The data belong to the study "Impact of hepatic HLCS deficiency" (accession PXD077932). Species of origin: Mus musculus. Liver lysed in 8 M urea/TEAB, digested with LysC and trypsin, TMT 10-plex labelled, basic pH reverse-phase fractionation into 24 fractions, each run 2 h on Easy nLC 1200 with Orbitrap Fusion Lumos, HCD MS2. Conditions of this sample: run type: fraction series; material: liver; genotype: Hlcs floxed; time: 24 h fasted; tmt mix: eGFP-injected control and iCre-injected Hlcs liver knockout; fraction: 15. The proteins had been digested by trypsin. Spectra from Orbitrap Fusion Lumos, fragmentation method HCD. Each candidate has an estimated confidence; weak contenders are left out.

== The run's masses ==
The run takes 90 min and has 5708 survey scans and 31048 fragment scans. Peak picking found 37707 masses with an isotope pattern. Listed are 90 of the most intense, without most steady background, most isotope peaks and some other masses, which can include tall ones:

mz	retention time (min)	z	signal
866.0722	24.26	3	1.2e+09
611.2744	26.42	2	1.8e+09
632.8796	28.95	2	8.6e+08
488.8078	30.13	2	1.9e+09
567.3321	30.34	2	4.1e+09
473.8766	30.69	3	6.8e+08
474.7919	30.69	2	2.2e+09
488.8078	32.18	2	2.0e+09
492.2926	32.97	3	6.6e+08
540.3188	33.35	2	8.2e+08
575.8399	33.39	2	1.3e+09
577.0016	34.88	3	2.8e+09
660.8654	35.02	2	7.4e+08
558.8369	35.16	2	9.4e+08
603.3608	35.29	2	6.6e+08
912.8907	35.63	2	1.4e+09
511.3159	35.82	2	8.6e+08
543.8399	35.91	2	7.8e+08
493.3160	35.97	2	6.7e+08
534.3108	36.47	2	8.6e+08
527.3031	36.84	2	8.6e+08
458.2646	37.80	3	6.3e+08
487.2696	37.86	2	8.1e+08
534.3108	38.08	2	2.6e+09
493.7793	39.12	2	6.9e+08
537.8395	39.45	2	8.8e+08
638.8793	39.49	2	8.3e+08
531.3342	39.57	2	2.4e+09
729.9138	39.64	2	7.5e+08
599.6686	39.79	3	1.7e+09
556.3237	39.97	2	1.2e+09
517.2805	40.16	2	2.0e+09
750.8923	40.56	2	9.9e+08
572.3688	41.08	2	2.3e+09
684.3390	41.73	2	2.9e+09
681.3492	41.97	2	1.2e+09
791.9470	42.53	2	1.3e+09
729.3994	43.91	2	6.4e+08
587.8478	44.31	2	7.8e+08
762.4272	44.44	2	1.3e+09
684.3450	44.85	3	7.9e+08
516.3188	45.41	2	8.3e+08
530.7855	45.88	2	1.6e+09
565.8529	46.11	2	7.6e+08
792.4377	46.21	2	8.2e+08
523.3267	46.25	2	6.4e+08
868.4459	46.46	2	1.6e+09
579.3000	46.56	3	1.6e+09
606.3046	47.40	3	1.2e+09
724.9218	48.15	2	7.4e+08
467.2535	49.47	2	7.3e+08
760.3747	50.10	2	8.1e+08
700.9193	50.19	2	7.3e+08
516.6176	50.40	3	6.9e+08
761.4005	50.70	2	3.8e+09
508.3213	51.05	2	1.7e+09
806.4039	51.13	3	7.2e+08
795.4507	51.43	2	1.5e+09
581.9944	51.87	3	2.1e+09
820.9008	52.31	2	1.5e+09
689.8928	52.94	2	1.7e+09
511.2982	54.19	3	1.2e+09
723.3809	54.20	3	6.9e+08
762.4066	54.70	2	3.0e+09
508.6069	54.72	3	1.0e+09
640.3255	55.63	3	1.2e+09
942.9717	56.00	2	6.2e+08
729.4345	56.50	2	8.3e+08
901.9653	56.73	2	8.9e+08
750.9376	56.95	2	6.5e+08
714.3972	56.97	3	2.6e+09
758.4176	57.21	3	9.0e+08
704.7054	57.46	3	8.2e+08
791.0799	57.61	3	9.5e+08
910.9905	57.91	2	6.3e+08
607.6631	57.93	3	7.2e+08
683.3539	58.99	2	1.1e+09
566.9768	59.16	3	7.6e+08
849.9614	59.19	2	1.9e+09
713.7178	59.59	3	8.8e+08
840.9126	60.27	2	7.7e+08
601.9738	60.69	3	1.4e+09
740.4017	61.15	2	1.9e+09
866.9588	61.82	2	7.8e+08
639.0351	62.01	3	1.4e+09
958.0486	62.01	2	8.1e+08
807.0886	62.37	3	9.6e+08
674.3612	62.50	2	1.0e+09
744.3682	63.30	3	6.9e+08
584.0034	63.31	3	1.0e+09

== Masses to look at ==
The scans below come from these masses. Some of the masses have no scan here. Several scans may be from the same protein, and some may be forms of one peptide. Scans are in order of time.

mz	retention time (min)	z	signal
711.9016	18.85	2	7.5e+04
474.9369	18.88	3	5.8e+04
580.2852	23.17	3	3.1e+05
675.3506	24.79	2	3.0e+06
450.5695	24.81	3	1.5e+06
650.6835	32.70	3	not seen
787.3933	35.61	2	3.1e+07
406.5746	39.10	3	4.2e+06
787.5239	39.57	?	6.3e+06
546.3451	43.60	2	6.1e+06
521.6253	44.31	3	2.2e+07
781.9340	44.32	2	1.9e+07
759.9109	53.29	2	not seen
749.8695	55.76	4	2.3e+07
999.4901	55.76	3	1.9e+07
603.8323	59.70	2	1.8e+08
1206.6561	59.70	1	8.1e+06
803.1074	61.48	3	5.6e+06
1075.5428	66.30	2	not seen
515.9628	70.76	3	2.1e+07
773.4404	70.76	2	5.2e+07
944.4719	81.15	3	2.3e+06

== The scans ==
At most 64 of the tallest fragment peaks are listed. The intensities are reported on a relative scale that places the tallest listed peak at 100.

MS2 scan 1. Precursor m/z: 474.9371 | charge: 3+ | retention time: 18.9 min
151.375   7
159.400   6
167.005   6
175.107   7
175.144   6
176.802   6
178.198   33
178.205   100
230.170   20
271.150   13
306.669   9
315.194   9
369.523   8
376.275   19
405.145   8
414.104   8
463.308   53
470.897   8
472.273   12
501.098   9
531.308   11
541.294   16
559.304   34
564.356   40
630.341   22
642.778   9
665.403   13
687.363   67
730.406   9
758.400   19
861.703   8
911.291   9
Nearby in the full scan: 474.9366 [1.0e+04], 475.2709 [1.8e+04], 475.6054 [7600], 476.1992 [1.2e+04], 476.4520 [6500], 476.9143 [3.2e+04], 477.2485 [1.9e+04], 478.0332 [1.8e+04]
Labelled peaks: y1 376.275; y2 463.308; y3 564.356; y4 665.403; b4 472.273; b5 559.304; b6 630.341; b7 687.363; b8 758.400; b5-H2O 541.294; a5 531.308; a8 730.406; tag ion 230.170
Proposed peptides:
- (+229.16)-GAGGSAGATTSK(+229.16)	99%
Source protein: DNA/RNA-binding protein KIN17 (Kin, Q8K339)

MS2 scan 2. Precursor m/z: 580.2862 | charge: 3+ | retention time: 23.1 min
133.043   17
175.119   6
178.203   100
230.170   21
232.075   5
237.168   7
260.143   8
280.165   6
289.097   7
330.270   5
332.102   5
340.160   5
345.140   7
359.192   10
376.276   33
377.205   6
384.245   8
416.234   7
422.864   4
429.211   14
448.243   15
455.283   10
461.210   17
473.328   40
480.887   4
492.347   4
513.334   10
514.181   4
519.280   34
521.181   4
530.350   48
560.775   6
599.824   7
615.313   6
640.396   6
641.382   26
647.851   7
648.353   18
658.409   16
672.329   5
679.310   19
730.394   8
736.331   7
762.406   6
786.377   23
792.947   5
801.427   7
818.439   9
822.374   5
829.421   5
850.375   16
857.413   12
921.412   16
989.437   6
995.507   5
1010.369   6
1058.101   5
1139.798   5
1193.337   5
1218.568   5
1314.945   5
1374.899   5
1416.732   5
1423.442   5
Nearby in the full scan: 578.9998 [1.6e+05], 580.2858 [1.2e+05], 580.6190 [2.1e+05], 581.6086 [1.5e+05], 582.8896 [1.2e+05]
Labelled peaks: y1 376.276; y2 473.328; y2(2+) 237.168; y3 530.350; y4 658.409; y5 818.439; b1 377.205; b2 448.243; b3 519.280; b4 679.310; b5 736.331; b6 850.375; b7 921.412; y4-H2O 640.396; y4-NH3 641.382; b2-CH4SO 384.245; b3-CH4SO 455.283; b4-CH4SO 615.313; b5-CH4SO 672.329; b6-CH4SO 786.377; b7-CH4SO 857.413; int(AC(+57.02)G) 289.097; int(C(+57.02)GN) 332.102; imm C(cam) 133.043; tag ion 230.170
Proposed peptides:
- (+229.16)-M(+15.99)AAC(+57.02)GNAC(+57.02)QGPK(+229.16)	99%
Source protein: Angiopoietin-related protein 4 (Angptl4, Q9Z1P8)

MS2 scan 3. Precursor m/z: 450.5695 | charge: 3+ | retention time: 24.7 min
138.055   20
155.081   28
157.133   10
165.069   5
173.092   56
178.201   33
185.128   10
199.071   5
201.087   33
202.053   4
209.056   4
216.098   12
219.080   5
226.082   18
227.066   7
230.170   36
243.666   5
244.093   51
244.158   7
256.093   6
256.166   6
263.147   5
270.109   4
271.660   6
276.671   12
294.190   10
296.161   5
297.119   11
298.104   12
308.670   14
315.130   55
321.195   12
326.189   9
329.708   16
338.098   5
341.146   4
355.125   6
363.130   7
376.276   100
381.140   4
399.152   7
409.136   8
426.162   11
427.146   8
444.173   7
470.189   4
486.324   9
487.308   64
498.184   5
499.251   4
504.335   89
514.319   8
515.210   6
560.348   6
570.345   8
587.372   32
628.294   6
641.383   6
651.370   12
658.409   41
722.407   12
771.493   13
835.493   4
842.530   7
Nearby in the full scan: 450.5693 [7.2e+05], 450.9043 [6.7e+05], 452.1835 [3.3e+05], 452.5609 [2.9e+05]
Labelled peaks: y1 376.276; y2 504.335; y3 651.370; y3(2+) 326.189; y4 722.407; y5 835.493; b2 201.087; b3 315.130; b4 444.173; b5 515.210; b6 628.294; y2-H2O 486.324; y2-NH3 487.308; y2-NH3(2+) 244.158; y3-CH4SO 587.372; y3-CH4SO(2+) 294.190; y4-CH4SO 658.409; y5-CH4SO 771.493; y6-CH4SO 842.530; b3-H2O 297.119; b3-NH3 298.104; b4-H2O 426.162; b4-NH3 427.146; b5-NH3 498.184; a2 173.092; int(AL-CO) 157.133; int(AL) 185.128; int(EN-CO) 216.098; int(AM(+15.99)) 219.080; int(EN-H2O) 226.082; int(EN) 244.093; int(ALA) 256.166; tag ion 230.170
Proposed peptides:
- AENEALAM(+15.99)QK(+229.16)	99%
Source protein: B-cell receptor-associated protein 31 (Bcap31, Q61335)

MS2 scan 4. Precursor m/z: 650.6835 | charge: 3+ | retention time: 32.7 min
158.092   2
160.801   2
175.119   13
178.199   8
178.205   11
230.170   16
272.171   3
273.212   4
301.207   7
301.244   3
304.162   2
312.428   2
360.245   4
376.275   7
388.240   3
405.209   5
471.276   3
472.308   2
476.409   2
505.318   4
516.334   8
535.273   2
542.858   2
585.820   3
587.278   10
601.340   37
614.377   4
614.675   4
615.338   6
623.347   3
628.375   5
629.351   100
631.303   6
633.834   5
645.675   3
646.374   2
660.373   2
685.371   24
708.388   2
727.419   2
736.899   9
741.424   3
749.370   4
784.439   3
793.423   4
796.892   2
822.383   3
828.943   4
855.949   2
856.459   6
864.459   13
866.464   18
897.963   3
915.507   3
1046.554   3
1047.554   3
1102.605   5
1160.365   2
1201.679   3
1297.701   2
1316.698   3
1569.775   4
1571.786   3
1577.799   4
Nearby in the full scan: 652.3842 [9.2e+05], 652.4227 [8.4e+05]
Labelled peaks: y1 175.119; y2 304.162; y3 405.209; y5 631.303; y8 1102.605; y9 1201.679; y9(2+) 601.340; y10 1316.698; y11(2+) 708.388; b1 301.207; b2 388.240; b3 535.273; b5 749.370; b9(2+) 660.373; y1-NH3 158.092; b3-CH4SO 471.276; b5-CH4SO 685.371; b6-CH4SO 784.439; a1 273.212; a2 360.245; prec-CH4SO(3+) 629.351; int(GGK(+229.16)) 472.308; tag ion 230.170
Proposed peptides:
- (+229.16)-ASM(+15.99)VDVGGK(+229.16)PETER	99%
Source protein: Molybdenum cofactor biosynthesis protein 1 (Mocs1, Q5RKZ7)

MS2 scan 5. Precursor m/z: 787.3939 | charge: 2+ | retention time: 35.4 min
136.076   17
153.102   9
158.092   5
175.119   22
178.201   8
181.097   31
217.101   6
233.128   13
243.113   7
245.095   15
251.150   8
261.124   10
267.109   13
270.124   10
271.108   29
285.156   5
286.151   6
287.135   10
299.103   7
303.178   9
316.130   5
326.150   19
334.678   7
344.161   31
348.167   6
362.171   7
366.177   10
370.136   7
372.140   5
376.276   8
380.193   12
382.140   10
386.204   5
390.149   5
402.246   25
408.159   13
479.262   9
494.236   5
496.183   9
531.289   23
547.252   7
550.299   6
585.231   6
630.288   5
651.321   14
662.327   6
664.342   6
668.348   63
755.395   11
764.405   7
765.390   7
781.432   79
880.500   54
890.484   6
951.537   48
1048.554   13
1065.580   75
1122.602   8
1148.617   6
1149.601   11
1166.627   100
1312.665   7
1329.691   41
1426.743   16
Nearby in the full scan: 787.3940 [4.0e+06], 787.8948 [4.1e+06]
Labelled peaks: y1 175.119; y2 303.178; y3 402.246; y4 531.289; y5 668.348; y6 781.432; y7 880.500; y8 951.537; y9 1065.580; y10 1166.627; y11 1329.691; y12 1426.743; b2 245.095; b3 408.159; y1-NH3 158.092; y2-NH3 286.151; y5-NH3 651.321; y6-NH3 764.405; y9-NH3 1048.554; y10-H2O 1148.617; y10-NH3 1149.601; y11-NH3 1312.665; b2-CH4SO 181.097; b3-CH4SO 344.161; b3-H2O 390.149; b6-CH4SO 630.288; a2 217.101; prec-CH4SO(2+) 755.395; int(PY-CO) 233.128; int(IH) 251.150; int(PY) 261.124; int(HE) 267.109; int(NAV) 285.156; int(TNA) 287.135; int(HEV-H2O) 348.167; int(PYT) 362.171; int(HEV) 366.177; int(IHE) 380.193; int(TNAV) 386.204; int(VIHE) 479.262; int(HEVQ) 494.236; int(PYTNA) 547.252; imm Y 136.076
Proposed peptides:
- M(+15.99)PYTNAVIHEVQR	99%
Source protein: Cytochrome P450 2D9 (Cyp2d9, P11714) (or a close relative)

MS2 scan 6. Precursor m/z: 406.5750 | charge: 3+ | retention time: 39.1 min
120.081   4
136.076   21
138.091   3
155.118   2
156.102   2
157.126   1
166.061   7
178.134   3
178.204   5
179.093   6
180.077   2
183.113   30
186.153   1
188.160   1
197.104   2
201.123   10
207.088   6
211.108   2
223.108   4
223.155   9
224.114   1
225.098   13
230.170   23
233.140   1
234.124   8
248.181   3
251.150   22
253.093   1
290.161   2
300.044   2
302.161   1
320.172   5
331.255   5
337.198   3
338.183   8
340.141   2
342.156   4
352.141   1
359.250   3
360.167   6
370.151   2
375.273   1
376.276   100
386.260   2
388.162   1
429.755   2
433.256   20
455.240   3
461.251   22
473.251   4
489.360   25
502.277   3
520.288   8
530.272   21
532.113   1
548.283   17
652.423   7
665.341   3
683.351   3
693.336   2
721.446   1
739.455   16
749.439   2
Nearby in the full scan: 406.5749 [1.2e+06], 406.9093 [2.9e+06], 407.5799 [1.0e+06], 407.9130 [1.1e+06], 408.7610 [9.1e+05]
Labelled peaks: y1 376.276; y2 489.360; y3 652.423; y4 739.455; y1-NH3 359.250; y4-H2O 721.446; y5-H2O(2+) 429.755; b2-H2O 211.108; b4-H2O 461.251; b5-H2O 548.283; a2 201.123; int(HS-CO) 197.104; int(HS-H2O) 207.088; int(LH-CO) 223.155; int(HS) 225.098; int(LH) 251.150; int(LHS-H2O) 320.172; int(LHS) 338.183; int(HSY-H2O) 370.151; int(HSY) 388.162; imm Y 136.076; tag ion 230.170
Proposed peptides:
- EVLHSYLK(+229.16)	99%
Source protein: Mitochondrial-processing peptidase subunit alpha (Pmpca, Q9DC61)

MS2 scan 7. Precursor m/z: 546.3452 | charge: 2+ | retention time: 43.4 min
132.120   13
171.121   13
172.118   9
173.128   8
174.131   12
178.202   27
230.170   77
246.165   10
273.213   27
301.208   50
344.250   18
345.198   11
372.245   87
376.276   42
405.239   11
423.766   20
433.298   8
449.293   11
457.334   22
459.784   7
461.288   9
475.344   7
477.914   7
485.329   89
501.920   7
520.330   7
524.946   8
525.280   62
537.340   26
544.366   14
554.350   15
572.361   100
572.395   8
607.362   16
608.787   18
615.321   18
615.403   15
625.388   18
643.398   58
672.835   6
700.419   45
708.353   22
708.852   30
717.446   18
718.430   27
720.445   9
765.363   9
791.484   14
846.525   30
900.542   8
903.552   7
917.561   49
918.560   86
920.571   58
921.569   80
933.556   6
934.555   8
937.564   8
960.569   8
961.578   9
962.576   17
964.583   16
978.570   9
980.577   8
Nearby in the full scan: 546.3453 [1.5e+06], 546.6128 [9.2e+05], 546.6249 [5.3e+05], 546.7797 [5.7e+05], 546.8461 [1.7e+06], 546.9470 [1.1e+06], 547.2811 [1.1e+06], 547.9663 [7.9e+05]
Labelled peaks: y1 376.276; y2 433.298; y3 520.330; y4 607.362; y5 720.445; y6 791.484; b1 301.208; b2 372.245; b3 485.329; b4 572.361; b4-H2O 554.350; a1 273.213; a2 344.250; a3 457.334; a4 544.366; prec-H2O(2+) 537.340; tag ion 230.170
Proposed peptides:
- (+229.16)-AAISSGK(+229.16)	99%
Source protein: Chromodomain helicase DNA binding protein 3 (Chd3, B1AR17)

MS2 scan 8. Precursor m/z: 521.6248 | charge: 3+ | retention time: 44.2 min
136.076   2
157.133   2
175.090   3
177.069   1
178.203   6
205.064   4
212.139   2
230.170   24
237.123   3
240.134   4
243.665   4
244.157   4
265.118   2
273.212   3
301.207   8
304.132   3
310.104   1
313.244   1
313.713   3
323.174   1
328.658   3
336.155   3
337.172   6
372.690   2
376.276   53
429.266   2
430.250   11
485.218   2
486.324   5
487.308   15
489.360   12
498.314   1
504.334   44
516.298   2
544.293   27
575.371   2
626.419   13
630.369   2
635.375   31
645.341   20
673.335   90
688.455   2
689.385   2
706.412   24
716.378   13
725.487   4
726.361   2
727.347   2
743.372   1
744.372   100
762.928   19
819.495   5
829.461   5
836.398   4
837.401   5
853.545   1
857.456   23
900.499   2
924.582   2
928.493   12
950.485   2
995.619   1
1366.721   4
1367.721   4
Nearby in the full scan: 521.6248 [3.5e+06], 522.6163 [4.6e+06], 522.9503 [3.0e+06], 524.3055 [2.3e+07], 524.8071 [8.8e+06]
Labelled peaks: y1 376.276; y2 504.334; y3 635.375; y4 706.412; y5 819.495; b1 301.207; b2 430.250; b3 544.293; b4 673.335; b5 744.372; b6 857.456; b7 928.493; y2-H2O 486.324; y2-NH3 487.308; y2-NH3(2+) 244.157; y4-NH3 689.385; b5-H2O 726.361; b5-NH3 727.347; a1 273.212; a3 516.298; a4 645.341; a5 716.378; a6 829.461; a7 900.499; tag ion 230.170
Proposed peptides:
- (+229.16)-AENEALAMQK(+229.16)	99%
Source protein: B-cell receptor-associated protein 31 (Bcap31, Q61335)

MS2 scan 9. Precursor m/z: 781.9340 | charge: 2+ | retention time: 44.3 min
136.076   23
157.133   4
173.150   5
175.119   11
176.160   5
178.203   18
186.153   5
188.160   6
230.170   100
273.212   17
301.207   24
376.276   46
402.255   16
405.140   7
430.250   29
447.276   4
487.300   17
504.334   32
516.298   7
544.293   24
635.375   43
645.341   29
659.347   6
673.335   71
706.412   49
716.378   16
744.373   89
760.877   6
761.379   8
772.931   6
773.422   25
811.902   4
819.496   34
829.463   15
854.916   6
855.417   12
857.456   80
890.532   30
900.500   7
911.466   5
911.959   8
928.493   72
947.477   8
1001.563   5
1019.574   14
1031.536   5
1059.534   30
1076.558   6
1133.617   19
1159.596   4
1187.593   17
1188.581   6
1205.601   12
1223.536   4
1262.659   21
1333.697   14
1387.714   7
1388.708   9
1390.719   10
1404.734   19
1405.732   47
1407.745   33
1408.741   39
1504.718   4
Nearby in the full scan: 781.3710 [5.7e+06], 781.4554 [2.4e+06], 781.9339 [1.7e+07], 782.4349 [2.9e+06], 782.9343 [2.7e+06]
Same neutral mass as scan 8, at another charge and at about the same time. Shared peaks include scan 8's b5, b6, b7, y1, y2, y3, y4 and y5.
Labelled peaks: y1 376.276; y2 504.334; y3 635.375; y4 706.412; y5 819.496; y6 890.532; y7 1019.574; y8 1133.617; y9 1262.659; b1 301.207; b2 430.250; b3 544.293; b4 673.335; b5 744.373; b6 857.456; b7 928.493; b8 1059.534; b9 1187.593; y7-H2O 1001.563; b7-NH3 911.466; a1 273.212; a2 402.255; a3 516.298; a4 645.341; a5 716.378; a6 829.463; a7 900.500; a8 1031.536; a9 1159.596; prec-H2O(2+) 772.931; prec-NH3(2+) 773.422; tag ion 230.170
Proposed peptides:
- (+229.16)-AENEALAMQK(+229.16)	99%
Source protein: B-cell receptor-associated protein 31 (Bcap31, Q61335)

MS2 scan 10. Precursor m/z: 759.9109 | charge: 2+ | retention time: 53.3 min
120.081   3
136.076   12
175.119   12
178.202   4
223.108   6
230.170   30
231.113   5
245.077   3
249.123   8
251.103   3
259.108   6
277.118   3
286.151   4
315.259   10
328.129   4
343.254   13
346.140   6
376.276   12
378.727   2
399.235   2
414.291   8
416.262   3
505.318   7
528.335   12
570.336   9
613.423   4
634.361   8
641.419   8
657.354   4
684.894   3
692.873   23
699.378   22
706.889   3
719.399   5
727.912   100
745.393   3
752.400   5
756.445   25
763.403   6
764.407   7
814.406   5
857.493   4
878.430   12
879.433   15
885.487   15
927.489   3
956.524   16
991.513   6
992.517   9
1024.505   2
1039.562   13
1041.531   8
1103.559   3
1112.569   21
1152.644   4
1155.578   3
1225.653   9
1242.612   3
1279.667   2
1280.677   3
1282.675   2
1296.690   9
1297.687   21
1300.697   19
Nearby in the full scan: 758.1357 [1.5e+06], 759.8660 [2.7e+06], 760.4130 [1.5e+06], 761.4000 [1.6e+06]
Labelled peaks: y1 175.119; y3 416.262; b1 343.254; b2 414.291; b3 528.335; b4 641.419; b5 756.445; b6 885.487; b7 956.524; b8 1103.559; y2-NH3 286.151; y3-NH3 399.235; y5-CH4SO 570.336; y6-CH4SO 699.378; y7-CH4SO 814.406; y8-CH4SO 927.489; y9-CH4SO 1041.531; y10-CH4SO 1112.569; b8-CH4SO 1039.562; b9-CH4SO 1152.644; a1 315.259; a4 613.423; a6 857.493; prec-CH4SO(2+) 727.912; tag ion 230.170
Proposed peptides:
- (+229.16)-LANIDEAM(+15.99)LQR	99%
Source protein: Arginine--tRNA ligase, cytoplasmic (Rars1, Q9D0I9)

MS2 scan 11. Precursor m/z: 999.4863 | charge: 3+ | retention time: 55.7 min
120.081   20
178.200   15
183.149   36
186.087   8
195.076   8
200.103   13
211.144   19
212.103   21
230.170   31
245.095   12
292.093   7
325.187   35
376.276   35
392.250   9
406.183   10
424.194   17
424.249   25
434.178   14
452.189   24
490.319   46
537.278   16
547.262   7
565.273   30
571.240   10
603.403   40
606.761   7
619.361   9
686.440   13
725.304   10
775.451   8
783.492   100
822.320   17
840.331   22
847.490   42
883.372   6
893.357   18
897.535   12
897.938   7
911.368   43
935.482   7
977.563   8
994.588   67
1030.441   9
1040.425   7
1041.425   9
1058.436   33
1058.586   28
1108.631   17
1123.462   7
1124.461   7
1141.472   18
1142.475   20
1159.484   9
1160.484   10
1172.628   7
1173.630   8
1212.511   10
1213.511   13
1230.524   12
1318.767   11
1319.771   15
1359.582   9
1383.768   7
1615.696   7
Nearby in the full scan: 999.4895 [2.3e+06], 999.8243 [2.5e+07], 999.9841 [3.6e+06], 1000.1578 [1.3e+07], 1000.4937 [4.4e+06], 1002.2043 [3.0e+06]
Labelled peaks: y1 376.276; y2 490.319; y3 603.403; y5 847.490; y5(2+) 424.249; y7 1058.586; y8 1172.628; b4 452.189; b5 565.273; b6 725.304; b7 840.331; b8 911.368; b9 1058.436; b10 1159.484; b11 1230.524; y4-CH4SO 686.440; y5-CH4SO 783.492; y5-CH4SO(2+) 392.250; y6-CH4SO 897.535; y7-CH4SO 994.588; y8-CH4SO 1108.631; y10-CH4SO 1318.767; b4-H2O 434.178; b5-H2O 547.262; b7-H2O 822.320; b8-H2O 893.357; b9-H2O 1040.425; b10-H2O 1141.472; b10-H2O(2+) 571.240; b11-H2O 1212.511; b11-H2O(2+) 606.761; a4 424.194; a5 537.278; a8 883.372; a9 1030.441; int(PI-CO) 183.149; int(AN) 186.087; int(AQ) 200.103; int(PI) 211.144; int(NP) 212.103; int(PM(+15.99)) 245.095; int(PIN) 325.187; imm F 120.081; tag ion 230.170; b9-H2O 13C 1041.425; b10-H2O 13C 1142.475; b10 13C 1160.484; y8 13C 1173.630; b11-H2O 13C 1213.511; y10-CH4SO 13C 1319.771
Proposed peptides:
- EANHLC(+57.02)DAFTAQAGQPINPNPM(+15.99)LNK(+229.16)	95%
Source protein: Cytochrome P450 2D9 (Cyp2d9, P11714)

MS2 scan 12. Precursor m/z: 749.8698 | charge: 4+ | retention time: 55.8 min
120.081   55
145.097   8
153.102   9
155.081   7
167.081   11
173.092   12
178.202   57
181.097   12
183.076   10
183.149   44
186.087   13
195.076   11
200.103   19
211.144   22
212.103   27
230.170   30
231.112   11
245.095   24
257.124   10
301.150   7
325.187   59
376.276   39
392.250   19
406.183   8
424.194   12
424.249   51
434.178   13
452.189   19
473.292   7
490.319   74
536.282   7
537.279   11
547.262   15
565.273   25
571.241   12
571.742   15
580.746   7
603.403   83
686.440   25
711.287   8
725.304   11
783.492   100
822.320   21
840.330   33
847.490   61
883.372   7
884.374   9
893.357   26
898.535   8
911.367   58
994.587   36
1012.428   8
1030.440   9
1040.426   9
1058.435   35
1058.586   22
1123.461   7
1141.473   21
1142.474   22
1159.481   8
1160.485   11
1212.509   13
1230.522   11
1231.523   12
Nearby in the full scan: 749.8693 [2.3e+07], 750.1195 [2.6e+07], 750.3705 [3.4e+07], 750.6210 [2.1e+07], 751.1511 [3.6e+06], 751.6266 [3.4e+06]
Same neutral mass as scan 11, in a different charge state and at about the same time. Recurring here: scan 11's b10, b11, y1, y2, y3, y5, y5(2+) and y7.
Labelled peaks: y1 376.276; y2 490.319; y3 603.403; y5 847.490; y5(2+) 424.249; y7 1058.586; b4 452.189; b5 565.273; b6 725.304; b7 840.330; b8 911.367; b9 1058.435; b10 1159.481; b11 1230.522; y2-NH3 473.292; y4-CH4SO 686.440; y5-CH4SO 783.492; y5-CH4SO(2+) 392.250; y7-CH4SO 994.587; b2-H2O 183.076; b4-H2O 434.178; b5-H2O 547.262; b7-H2O 822.320; b8-H2O 893.357; b9-H2O 1040.426; b10-H2O 1141.473; b10-H2O(2+) 571.241; b11-H2O 1212.509; a2 173.092; a4 424.194; a5 537.279; a8 883.372; a9 1030.440; int(PI-CO) 183.149; int(AN) 186.087; int(AQ) 200.103; int(PI) 211.144; int(NP) 212.103; int(PM(+15.99)) 245.095; int(QAG) 257.124; int(TAQ) 301.150; int(PIN) 325.187; int(PINPN) 536.282; imm F 120.081; tag ion 230.170; b10-H2O(2+) 13C 571.742; b10-H2O 13C 1142.474; b10 13C 1160.485; b11 13C 1231.523
Proposed peptides:
- EANHLC(+57.02)DAFTAQAGQPINPNPM(+15.99)LNK(+229.16)	95%
- EANHLC(+57.02)DAFTAQAGQPINPNP(+15.99)MLNK(+229.16)	5%
These differ only in where the modification sits.
Source protein: Cytochrome P450 2D9 (Cyp2d9, P11714)

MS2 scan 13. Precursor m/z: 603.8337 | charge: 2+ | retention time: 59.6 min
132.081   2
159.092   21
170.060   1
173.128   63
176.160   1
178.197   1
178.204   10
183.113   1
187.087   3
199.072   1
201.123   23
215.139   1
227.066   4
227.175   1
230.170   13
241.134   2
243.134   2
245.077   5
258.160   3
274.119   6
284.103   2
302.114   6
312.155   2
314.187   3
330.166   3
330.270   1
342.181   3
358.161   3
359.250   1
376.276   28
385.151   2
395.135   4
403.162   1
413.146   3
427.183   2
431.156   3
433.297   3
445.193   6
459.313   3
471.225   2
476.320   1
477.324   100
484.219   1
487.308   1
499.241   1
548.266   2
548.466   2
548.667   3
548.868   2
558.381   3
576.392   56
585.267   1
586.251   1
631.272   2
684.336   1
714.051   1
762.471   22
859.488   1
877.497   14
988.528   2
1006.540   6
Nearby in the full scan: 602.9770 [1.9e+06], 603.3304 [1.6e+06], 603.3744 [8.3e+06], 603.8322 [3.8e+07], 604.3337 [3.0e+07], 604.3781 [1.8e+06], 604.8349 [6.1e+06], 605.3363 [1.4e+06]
Labelled peaks: y1 376.276; y2 477.324; y3 576.392; y4 762.471; y5 877.497; y6 1006.540; b2 201.123; b3 330.166; b4 445.193; b5 631.272; y1-NH3 359.250; y2-H2O 459.313; y3-H2O 558.381; y5-H2O 859.488; y6-H2O 988.528; b2-H2O 183.113; b3-H2O 312.155; b4-H2O 427.183; a2 173.128; int(LE-CO) 215.139; int(ED-H2O) 227.066; int(LE) 243.134; int(ED) 245.077; int(DW-CO) 274.119; int(DW) 302.114; int(LED) 358.161; int(EDW-H2O) 413.146; int(EDW) 431.156; imm W 159.092; tag ion 230.170
Proposed peptides:
- SLEDWVTK(+229.16)	99%
Source protein: Cytochrome P450 2D9 (Cyp2d9, P11714) (or a close relative)

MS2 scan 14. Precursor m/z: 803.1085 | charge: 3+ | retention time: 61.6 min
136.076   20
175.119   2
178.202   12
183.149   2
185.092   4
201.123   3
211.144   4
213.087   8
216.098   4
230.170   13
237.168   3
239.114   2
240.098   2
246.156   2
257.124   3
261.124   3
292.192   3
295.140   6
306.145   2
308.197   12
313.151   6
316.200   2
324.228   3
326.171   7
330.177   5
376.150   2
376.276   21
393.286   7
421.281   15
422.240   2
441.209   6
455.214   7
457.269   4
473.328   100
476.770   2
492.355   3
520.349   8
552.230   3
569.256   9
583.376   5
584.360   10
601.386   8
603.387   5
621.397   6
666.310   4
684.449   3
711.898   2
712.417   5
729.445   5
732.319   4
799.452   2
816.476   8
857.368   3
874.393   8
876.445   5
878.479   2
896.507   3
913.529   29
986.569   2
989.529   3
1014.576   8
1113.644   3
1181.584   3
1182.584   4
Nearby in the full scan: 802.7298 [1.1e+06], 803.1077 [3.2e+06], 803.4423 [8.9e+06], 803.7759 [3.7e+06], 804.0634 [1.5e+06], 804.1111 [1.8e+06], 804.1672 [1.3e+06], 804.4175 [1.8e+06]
Labelled peaks: y1 376.276; y2 473.328; y2(2+) 237.168; y3 601.386; y4 729.445; y5 816.476; y6 913.529; y6(2+) 457.269; y7 1014.576; y8 1113.644; b3 306.145; b8 874.393; b11 1181.584; y3-H2O 583.376; y3-NH3 584.360; y4-NH3 712.417; y5-NH3 799.452; y6-NH3 896.507; b8-NH3 857.368; int(PL-CO) 183.149; int(PS) 185.092; int(VT) 201.123; int(PL) 211.144; int(PD) 213.087; int(SQ) 216.098; int(QQ) 257.124; int(YP) 261.124; int(PSQ-H2O) 295.140; int(PPL) 308.197; int(PSQ) 313.151; int(PLI) 324.228; int(PDL) 326.171; int(YPD) 376.150; int(PPLI) 421.281; int(NPPL) 422.240; int(PSQQ) 441.209; int(PDLE) 455.214; int(PPLIV) 520.349; int(PDLEN) 569.256; int(PPLIVT) 621.397; int(PDLENP) 666.310; imm Y 136.076; tag ion 230.170; b11 13C 1182.584
Proposed peptides:
- AAYPDLENPPLIVTPSQQPK(+229.16)	99%
Source protein: Arginine--tRNA ligase, cytoplasmic (Rars1, Q9D0I9)

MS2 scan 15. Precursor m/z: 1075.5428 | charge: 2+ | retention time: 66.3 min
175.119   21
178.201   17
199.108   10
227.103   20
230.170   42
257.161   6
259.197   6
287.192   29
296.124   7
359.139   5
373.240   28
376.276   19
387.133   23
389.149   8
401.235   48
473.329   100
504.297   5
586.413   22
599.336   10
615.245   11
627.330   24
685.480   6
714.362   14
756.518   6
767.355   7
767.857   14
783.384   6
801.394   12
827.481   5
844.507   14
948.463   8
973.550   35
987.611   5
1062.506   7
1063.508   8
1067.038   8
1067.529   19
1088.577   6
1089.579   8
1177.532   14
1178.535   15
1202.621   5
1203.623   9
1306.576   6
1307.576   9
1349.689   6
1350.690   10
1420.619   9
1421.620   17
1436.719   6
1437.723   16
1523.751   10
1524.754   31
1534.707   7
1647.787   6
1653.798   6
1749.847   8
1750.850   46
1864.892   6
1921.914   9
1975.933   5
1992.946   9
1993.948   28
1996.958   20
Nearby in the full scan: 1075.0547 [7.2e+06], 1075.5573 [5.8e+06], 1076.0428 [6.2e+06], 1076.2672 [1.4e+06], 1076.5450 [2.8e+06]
Labelled peaks: y1 175.119; y4 504.297; y7 844.507; y8 973.550; y9 1088.577; y10 1202.621; y11 1349.689; y12 1436.719; y13 1523.751; y15 1749.847; b1 287.192; b2 401.235; b4 627.330; b5 714.362; b6 801.394; b7 948.463; b8 1062.506; b9 1177.532; b10 1306.576; b11 1420.619; y2-NH3 257.161; y7-NH3 827.481; b6-H2O 783.384; a1 259.197; a2 373.240; a4 599.336; tag ion 230.170; b8 13C 1063.508; y9 13C 1089.579; b9 13C 1178.535; b10 13C 1307.576
Proposed peptides:
- (+229.16)-GNPESSFNDENLLMVVR	99%
Source protein: Cytochrome P450 2D9 (Cyp2d9, P11714)

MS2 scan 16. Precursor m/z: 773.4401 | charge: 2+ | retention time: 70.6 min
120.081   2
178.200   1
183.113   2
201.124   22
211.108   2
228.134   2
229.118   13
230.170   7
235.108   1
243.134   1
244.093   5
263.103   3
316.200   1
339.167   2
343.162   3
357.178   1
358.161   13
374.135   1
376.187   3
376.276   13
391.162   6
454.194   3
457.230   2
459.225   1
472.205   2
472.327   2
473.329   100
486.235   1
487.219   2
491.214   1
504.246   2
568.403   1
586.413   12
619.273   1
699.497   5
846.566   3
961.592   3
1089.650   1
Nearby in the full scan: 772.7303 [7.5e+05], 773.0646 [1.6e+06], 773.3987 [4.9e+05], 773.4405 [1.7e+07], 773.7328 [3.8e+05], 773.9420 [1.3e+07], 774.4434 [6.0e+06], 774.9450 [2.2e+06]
Labelled peaks: y1 376.276; y2 473.329; y3 586.413; y4 699.497; y5 846.566; y6 961.592; y7 1089.650; b2 229.118; b3 358.161; b4 457.230; y3-H2O 568.403; b2-H2O 211.108; a2 201.124; int(VQ) 228.134; int(DF-CO) 235.108; int(IE) 243.134; int(QD) 244.093; int(DF) 263.103; int(EVQ-H2O) 339.167; int(VQD) 343.162; int(EVQ) 357.178; int(DFL) 376.187; int(QDF) 391.162; int(EVQD) 472.205; int(QDFL) 504.246; imm F 120.081; tag ion 230.170
Proposed peptides:
- DIEVQDFLIPK(+229.16)	99%
Source protein: Cytochrome P450 2D9 (Cyp2d9, P11714) (or a close relative)

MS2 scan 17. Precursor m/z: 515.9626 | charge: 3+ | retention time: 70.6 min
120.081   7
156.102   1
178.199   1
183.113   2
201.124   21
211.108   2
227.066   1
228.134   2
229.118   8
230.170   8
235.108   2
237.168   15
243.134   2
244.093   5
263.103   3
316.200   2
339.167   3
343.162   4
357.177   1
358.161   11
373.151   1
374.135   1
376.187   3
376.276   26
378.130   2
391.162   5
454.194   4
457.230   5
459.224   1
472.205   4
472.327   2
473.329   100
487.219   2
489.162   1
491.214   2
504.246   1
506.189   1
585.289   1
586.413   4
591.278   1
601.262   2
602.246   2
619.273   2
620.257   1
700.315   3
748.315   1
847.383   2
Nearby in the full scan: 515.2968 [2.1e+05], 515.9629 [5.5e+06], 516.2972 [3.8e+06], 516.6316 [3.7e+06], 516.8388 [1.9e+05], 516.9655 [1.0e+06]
The same neutral mass as scan 16, at another charge and at about the same time. Shared peaks include that scan's b2, b3, b4, y1, y2 and y3.
Labelled peaks: y1 376.276; y2 473.329; y2(2+) 237.168; y3 586.413; b2 229.118; b3 358.161; b4 457.230; b5 585.289; b6 700.315; b7 847.383; b2-H2O 211.108; a2 201.124; int(VQ) 228.134; int(DF-CO) 235.108; int(IE) 243.134; int(QD) 244.093; int(DF) 263.103; int(EVQ-H2O) 339.167; int(VQD) 343.162; int(EVQ) 357.177; int(DFL) 376.187; int(QDF) 391.162; int(EVQD) 472.205; int(QDFL) 504.246; imm F 120.081; tag ion 230.170
Proposed peptides:
- DIEVQDFLIPK(+229.16)	99%
Source protein: Cytochrome P450 2D9 (Cyp2d9, P11714) (or a close relative)

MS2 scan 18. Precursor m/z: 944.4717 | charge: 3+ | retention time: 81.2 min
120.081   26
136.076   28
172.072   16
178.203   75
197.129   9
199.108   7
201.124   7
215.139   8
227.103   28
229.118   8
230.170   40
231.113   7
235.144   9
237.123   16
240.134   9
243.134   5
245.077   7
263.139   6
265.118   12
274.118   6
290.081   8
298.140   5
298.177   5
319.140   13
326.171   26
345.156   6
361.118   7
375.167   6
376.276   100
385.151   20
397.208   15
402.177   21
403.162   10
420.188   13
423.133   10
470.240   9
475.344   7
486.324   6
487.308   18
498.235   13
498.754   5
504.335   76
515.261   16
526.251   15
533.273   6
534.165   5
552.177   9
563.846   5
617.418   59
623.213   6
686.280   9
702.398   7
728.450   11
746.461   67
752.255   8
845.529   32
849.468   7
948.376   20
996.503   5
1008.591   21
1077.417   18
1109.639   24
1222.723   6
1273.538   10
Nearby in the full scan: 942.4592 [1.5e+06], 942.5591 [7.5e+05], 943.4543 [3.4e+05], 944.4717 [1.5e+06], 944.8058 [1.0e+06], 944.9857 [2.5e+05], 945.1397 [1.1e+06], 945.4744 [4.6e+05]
Labelled peaks: y1 376.276; y2 504.335; y3 617.418; y4 746.461; y5 845.529; y6 1008.591; y7 1109.639; y8 1222.723; b2 172.072; b3 319.140; b4 420.188; b5 533.273; y2-H2O 486.324; y2-NH3 487.308; y4-H2O 728.450; b4-H2O 402.177; b4-NH3 403.162; b5-H2O 515.261; int(TL-H2O) 197.129; int(PE-CO) 199.108; int(EV-CO) 201.124; int(TL) 215.139; int(PE) 227.103; int(EV) 229.118; int(YV-CO) 235.144; int(TY-CO) 237.123; int(EI) 243.134; int(DE) 245.077; int(YV) 263.139; int(TY) 265.118; int(EC(+57.02)) 290.081; int(PEV) 326.171; int(AEC(+57.02)) 361.118; int(PEVA) 397.208; int(C(+57.02)FD) 423.133; int(PEVAE) 526.251; int(EC(+57.02)FD) 552.177; int(PEVAEC(+57.02)) 686.280; imm F 120.081; imm Y 136.076; tag ion 230.170
Proposed peptides:
- GNFTLPEVAEC(+57.02)FDEITYVELQK(+229.16)	99%
Source protein: Heterogeneous nuclear ribonucleoprotein U (Hnrnpu, Q8VEK3)

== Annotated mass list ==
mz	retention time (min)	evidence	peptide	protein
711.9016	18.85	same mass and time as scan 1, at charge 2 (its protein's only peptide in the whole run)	(+229.16)-GAGGSAGATTSK(+229.16)	Kin (rests on one peptide)
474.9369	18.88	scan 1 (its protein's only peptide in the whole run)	(+229.16)-GAGGSAGATTSK(+229.16)	Kin (rests on one peptide)
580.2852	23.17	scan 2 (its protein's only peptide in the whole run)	(+229.16)-M(+15.99)AAC(+57.02)GNAC(+57.02)QGPK(+229.16)	Angptl4 (rests on one peptide)
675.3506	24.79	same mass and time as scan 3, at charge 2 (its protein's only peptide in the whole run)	AENEALAM(+15.99)QK(+229.16)	Bcap31 (rests on one peptide)
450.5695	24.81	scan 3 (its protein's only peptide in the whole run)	AENEALAM(+15.99)QK(+229.16)	Bcap31 (rests on one peptide)
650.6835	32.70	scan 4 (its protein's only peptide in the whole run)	(+229.16)-ASM(+15.99)VDVGGK(+229.16)PETER	Mocs1 (rests on one peptide)
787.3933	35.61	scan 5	M(+15.99)PYTNAVIHEVQR	Cyp2d9 (or a close relative)
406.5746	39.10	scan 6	EVLHSYLK(+229.16)	Pmpca
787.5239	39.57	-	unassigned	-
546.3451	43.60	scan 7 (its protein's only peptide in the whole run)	(+229.16)-AAISSGK(+229.16)	Chd3 (rests on one peptide)
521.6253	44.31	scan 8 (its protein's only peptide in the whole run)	(+229.16)-AENEALAMQK(+229.16)	Bcap31 (rests on one peptide)
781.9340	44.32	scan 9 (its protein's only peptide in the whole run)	(+229.16)-AENEALAMQK(+229.16)	Bcap31 (rests on one peptide)
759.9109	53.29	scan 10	(+229.16)-LANIDEAM(+15.99)LQR	Rars1
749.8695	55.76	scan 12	EANHLC(+57.02)DAFTAQAGQPINPNPM(+15.99)LNK(+229.16) (site uncertain)	Cyp2d9
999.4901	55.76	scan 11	EANHLC(+57.02)DAFTAQAGQPINPNPM(+15.99)LNK(+229.16)	Cyp2d9
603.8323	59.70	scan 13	SLEDWVTK(+229.16)	Cyp2d9 (or a close relative)
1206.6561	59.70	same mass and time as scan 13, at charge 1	SLEDWVTK(+229.16)	Cyp2d9 (or a close relative)
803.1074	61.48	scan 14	AAYPDLENPPLIVTPSQQPK(+229.16)	Rars1
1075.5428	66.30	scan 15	(+229.16)-GNPESSFNDENLLMVVR	Cyp2d9
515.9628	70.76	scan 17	DIEVQDFLIPK(+229.16)	Cyp2d9 (or a close relative)
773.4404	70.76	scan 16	DIEVQDFLIPK(+229.16)	Cyp2d9 (or a close relative)
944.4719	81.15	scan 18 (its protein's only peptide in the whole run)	GNFTLPEVAEC(+57.02)FDEITYVELQK(+229.16)	Hnrnpu (rests on one peptide)

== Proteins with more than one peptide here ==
- Scans 5, 11, 12, 13, 15, 16 and 17: 5 peptides of Cytochrome P450 2D9 (Cyp2d9, P11714). These scans cover residues 151-183, 287-303, 356-368 and 384-394 of its 504 residues. 3 of the peptides could also come from a close relative.
- Scans 10 and 14: 2 peptides of Arginine--tRNA ligase, cytoplasmic (Rars1, Q9D0I9). These scans cover residues 90-109 and 547-557 of its 660 residues.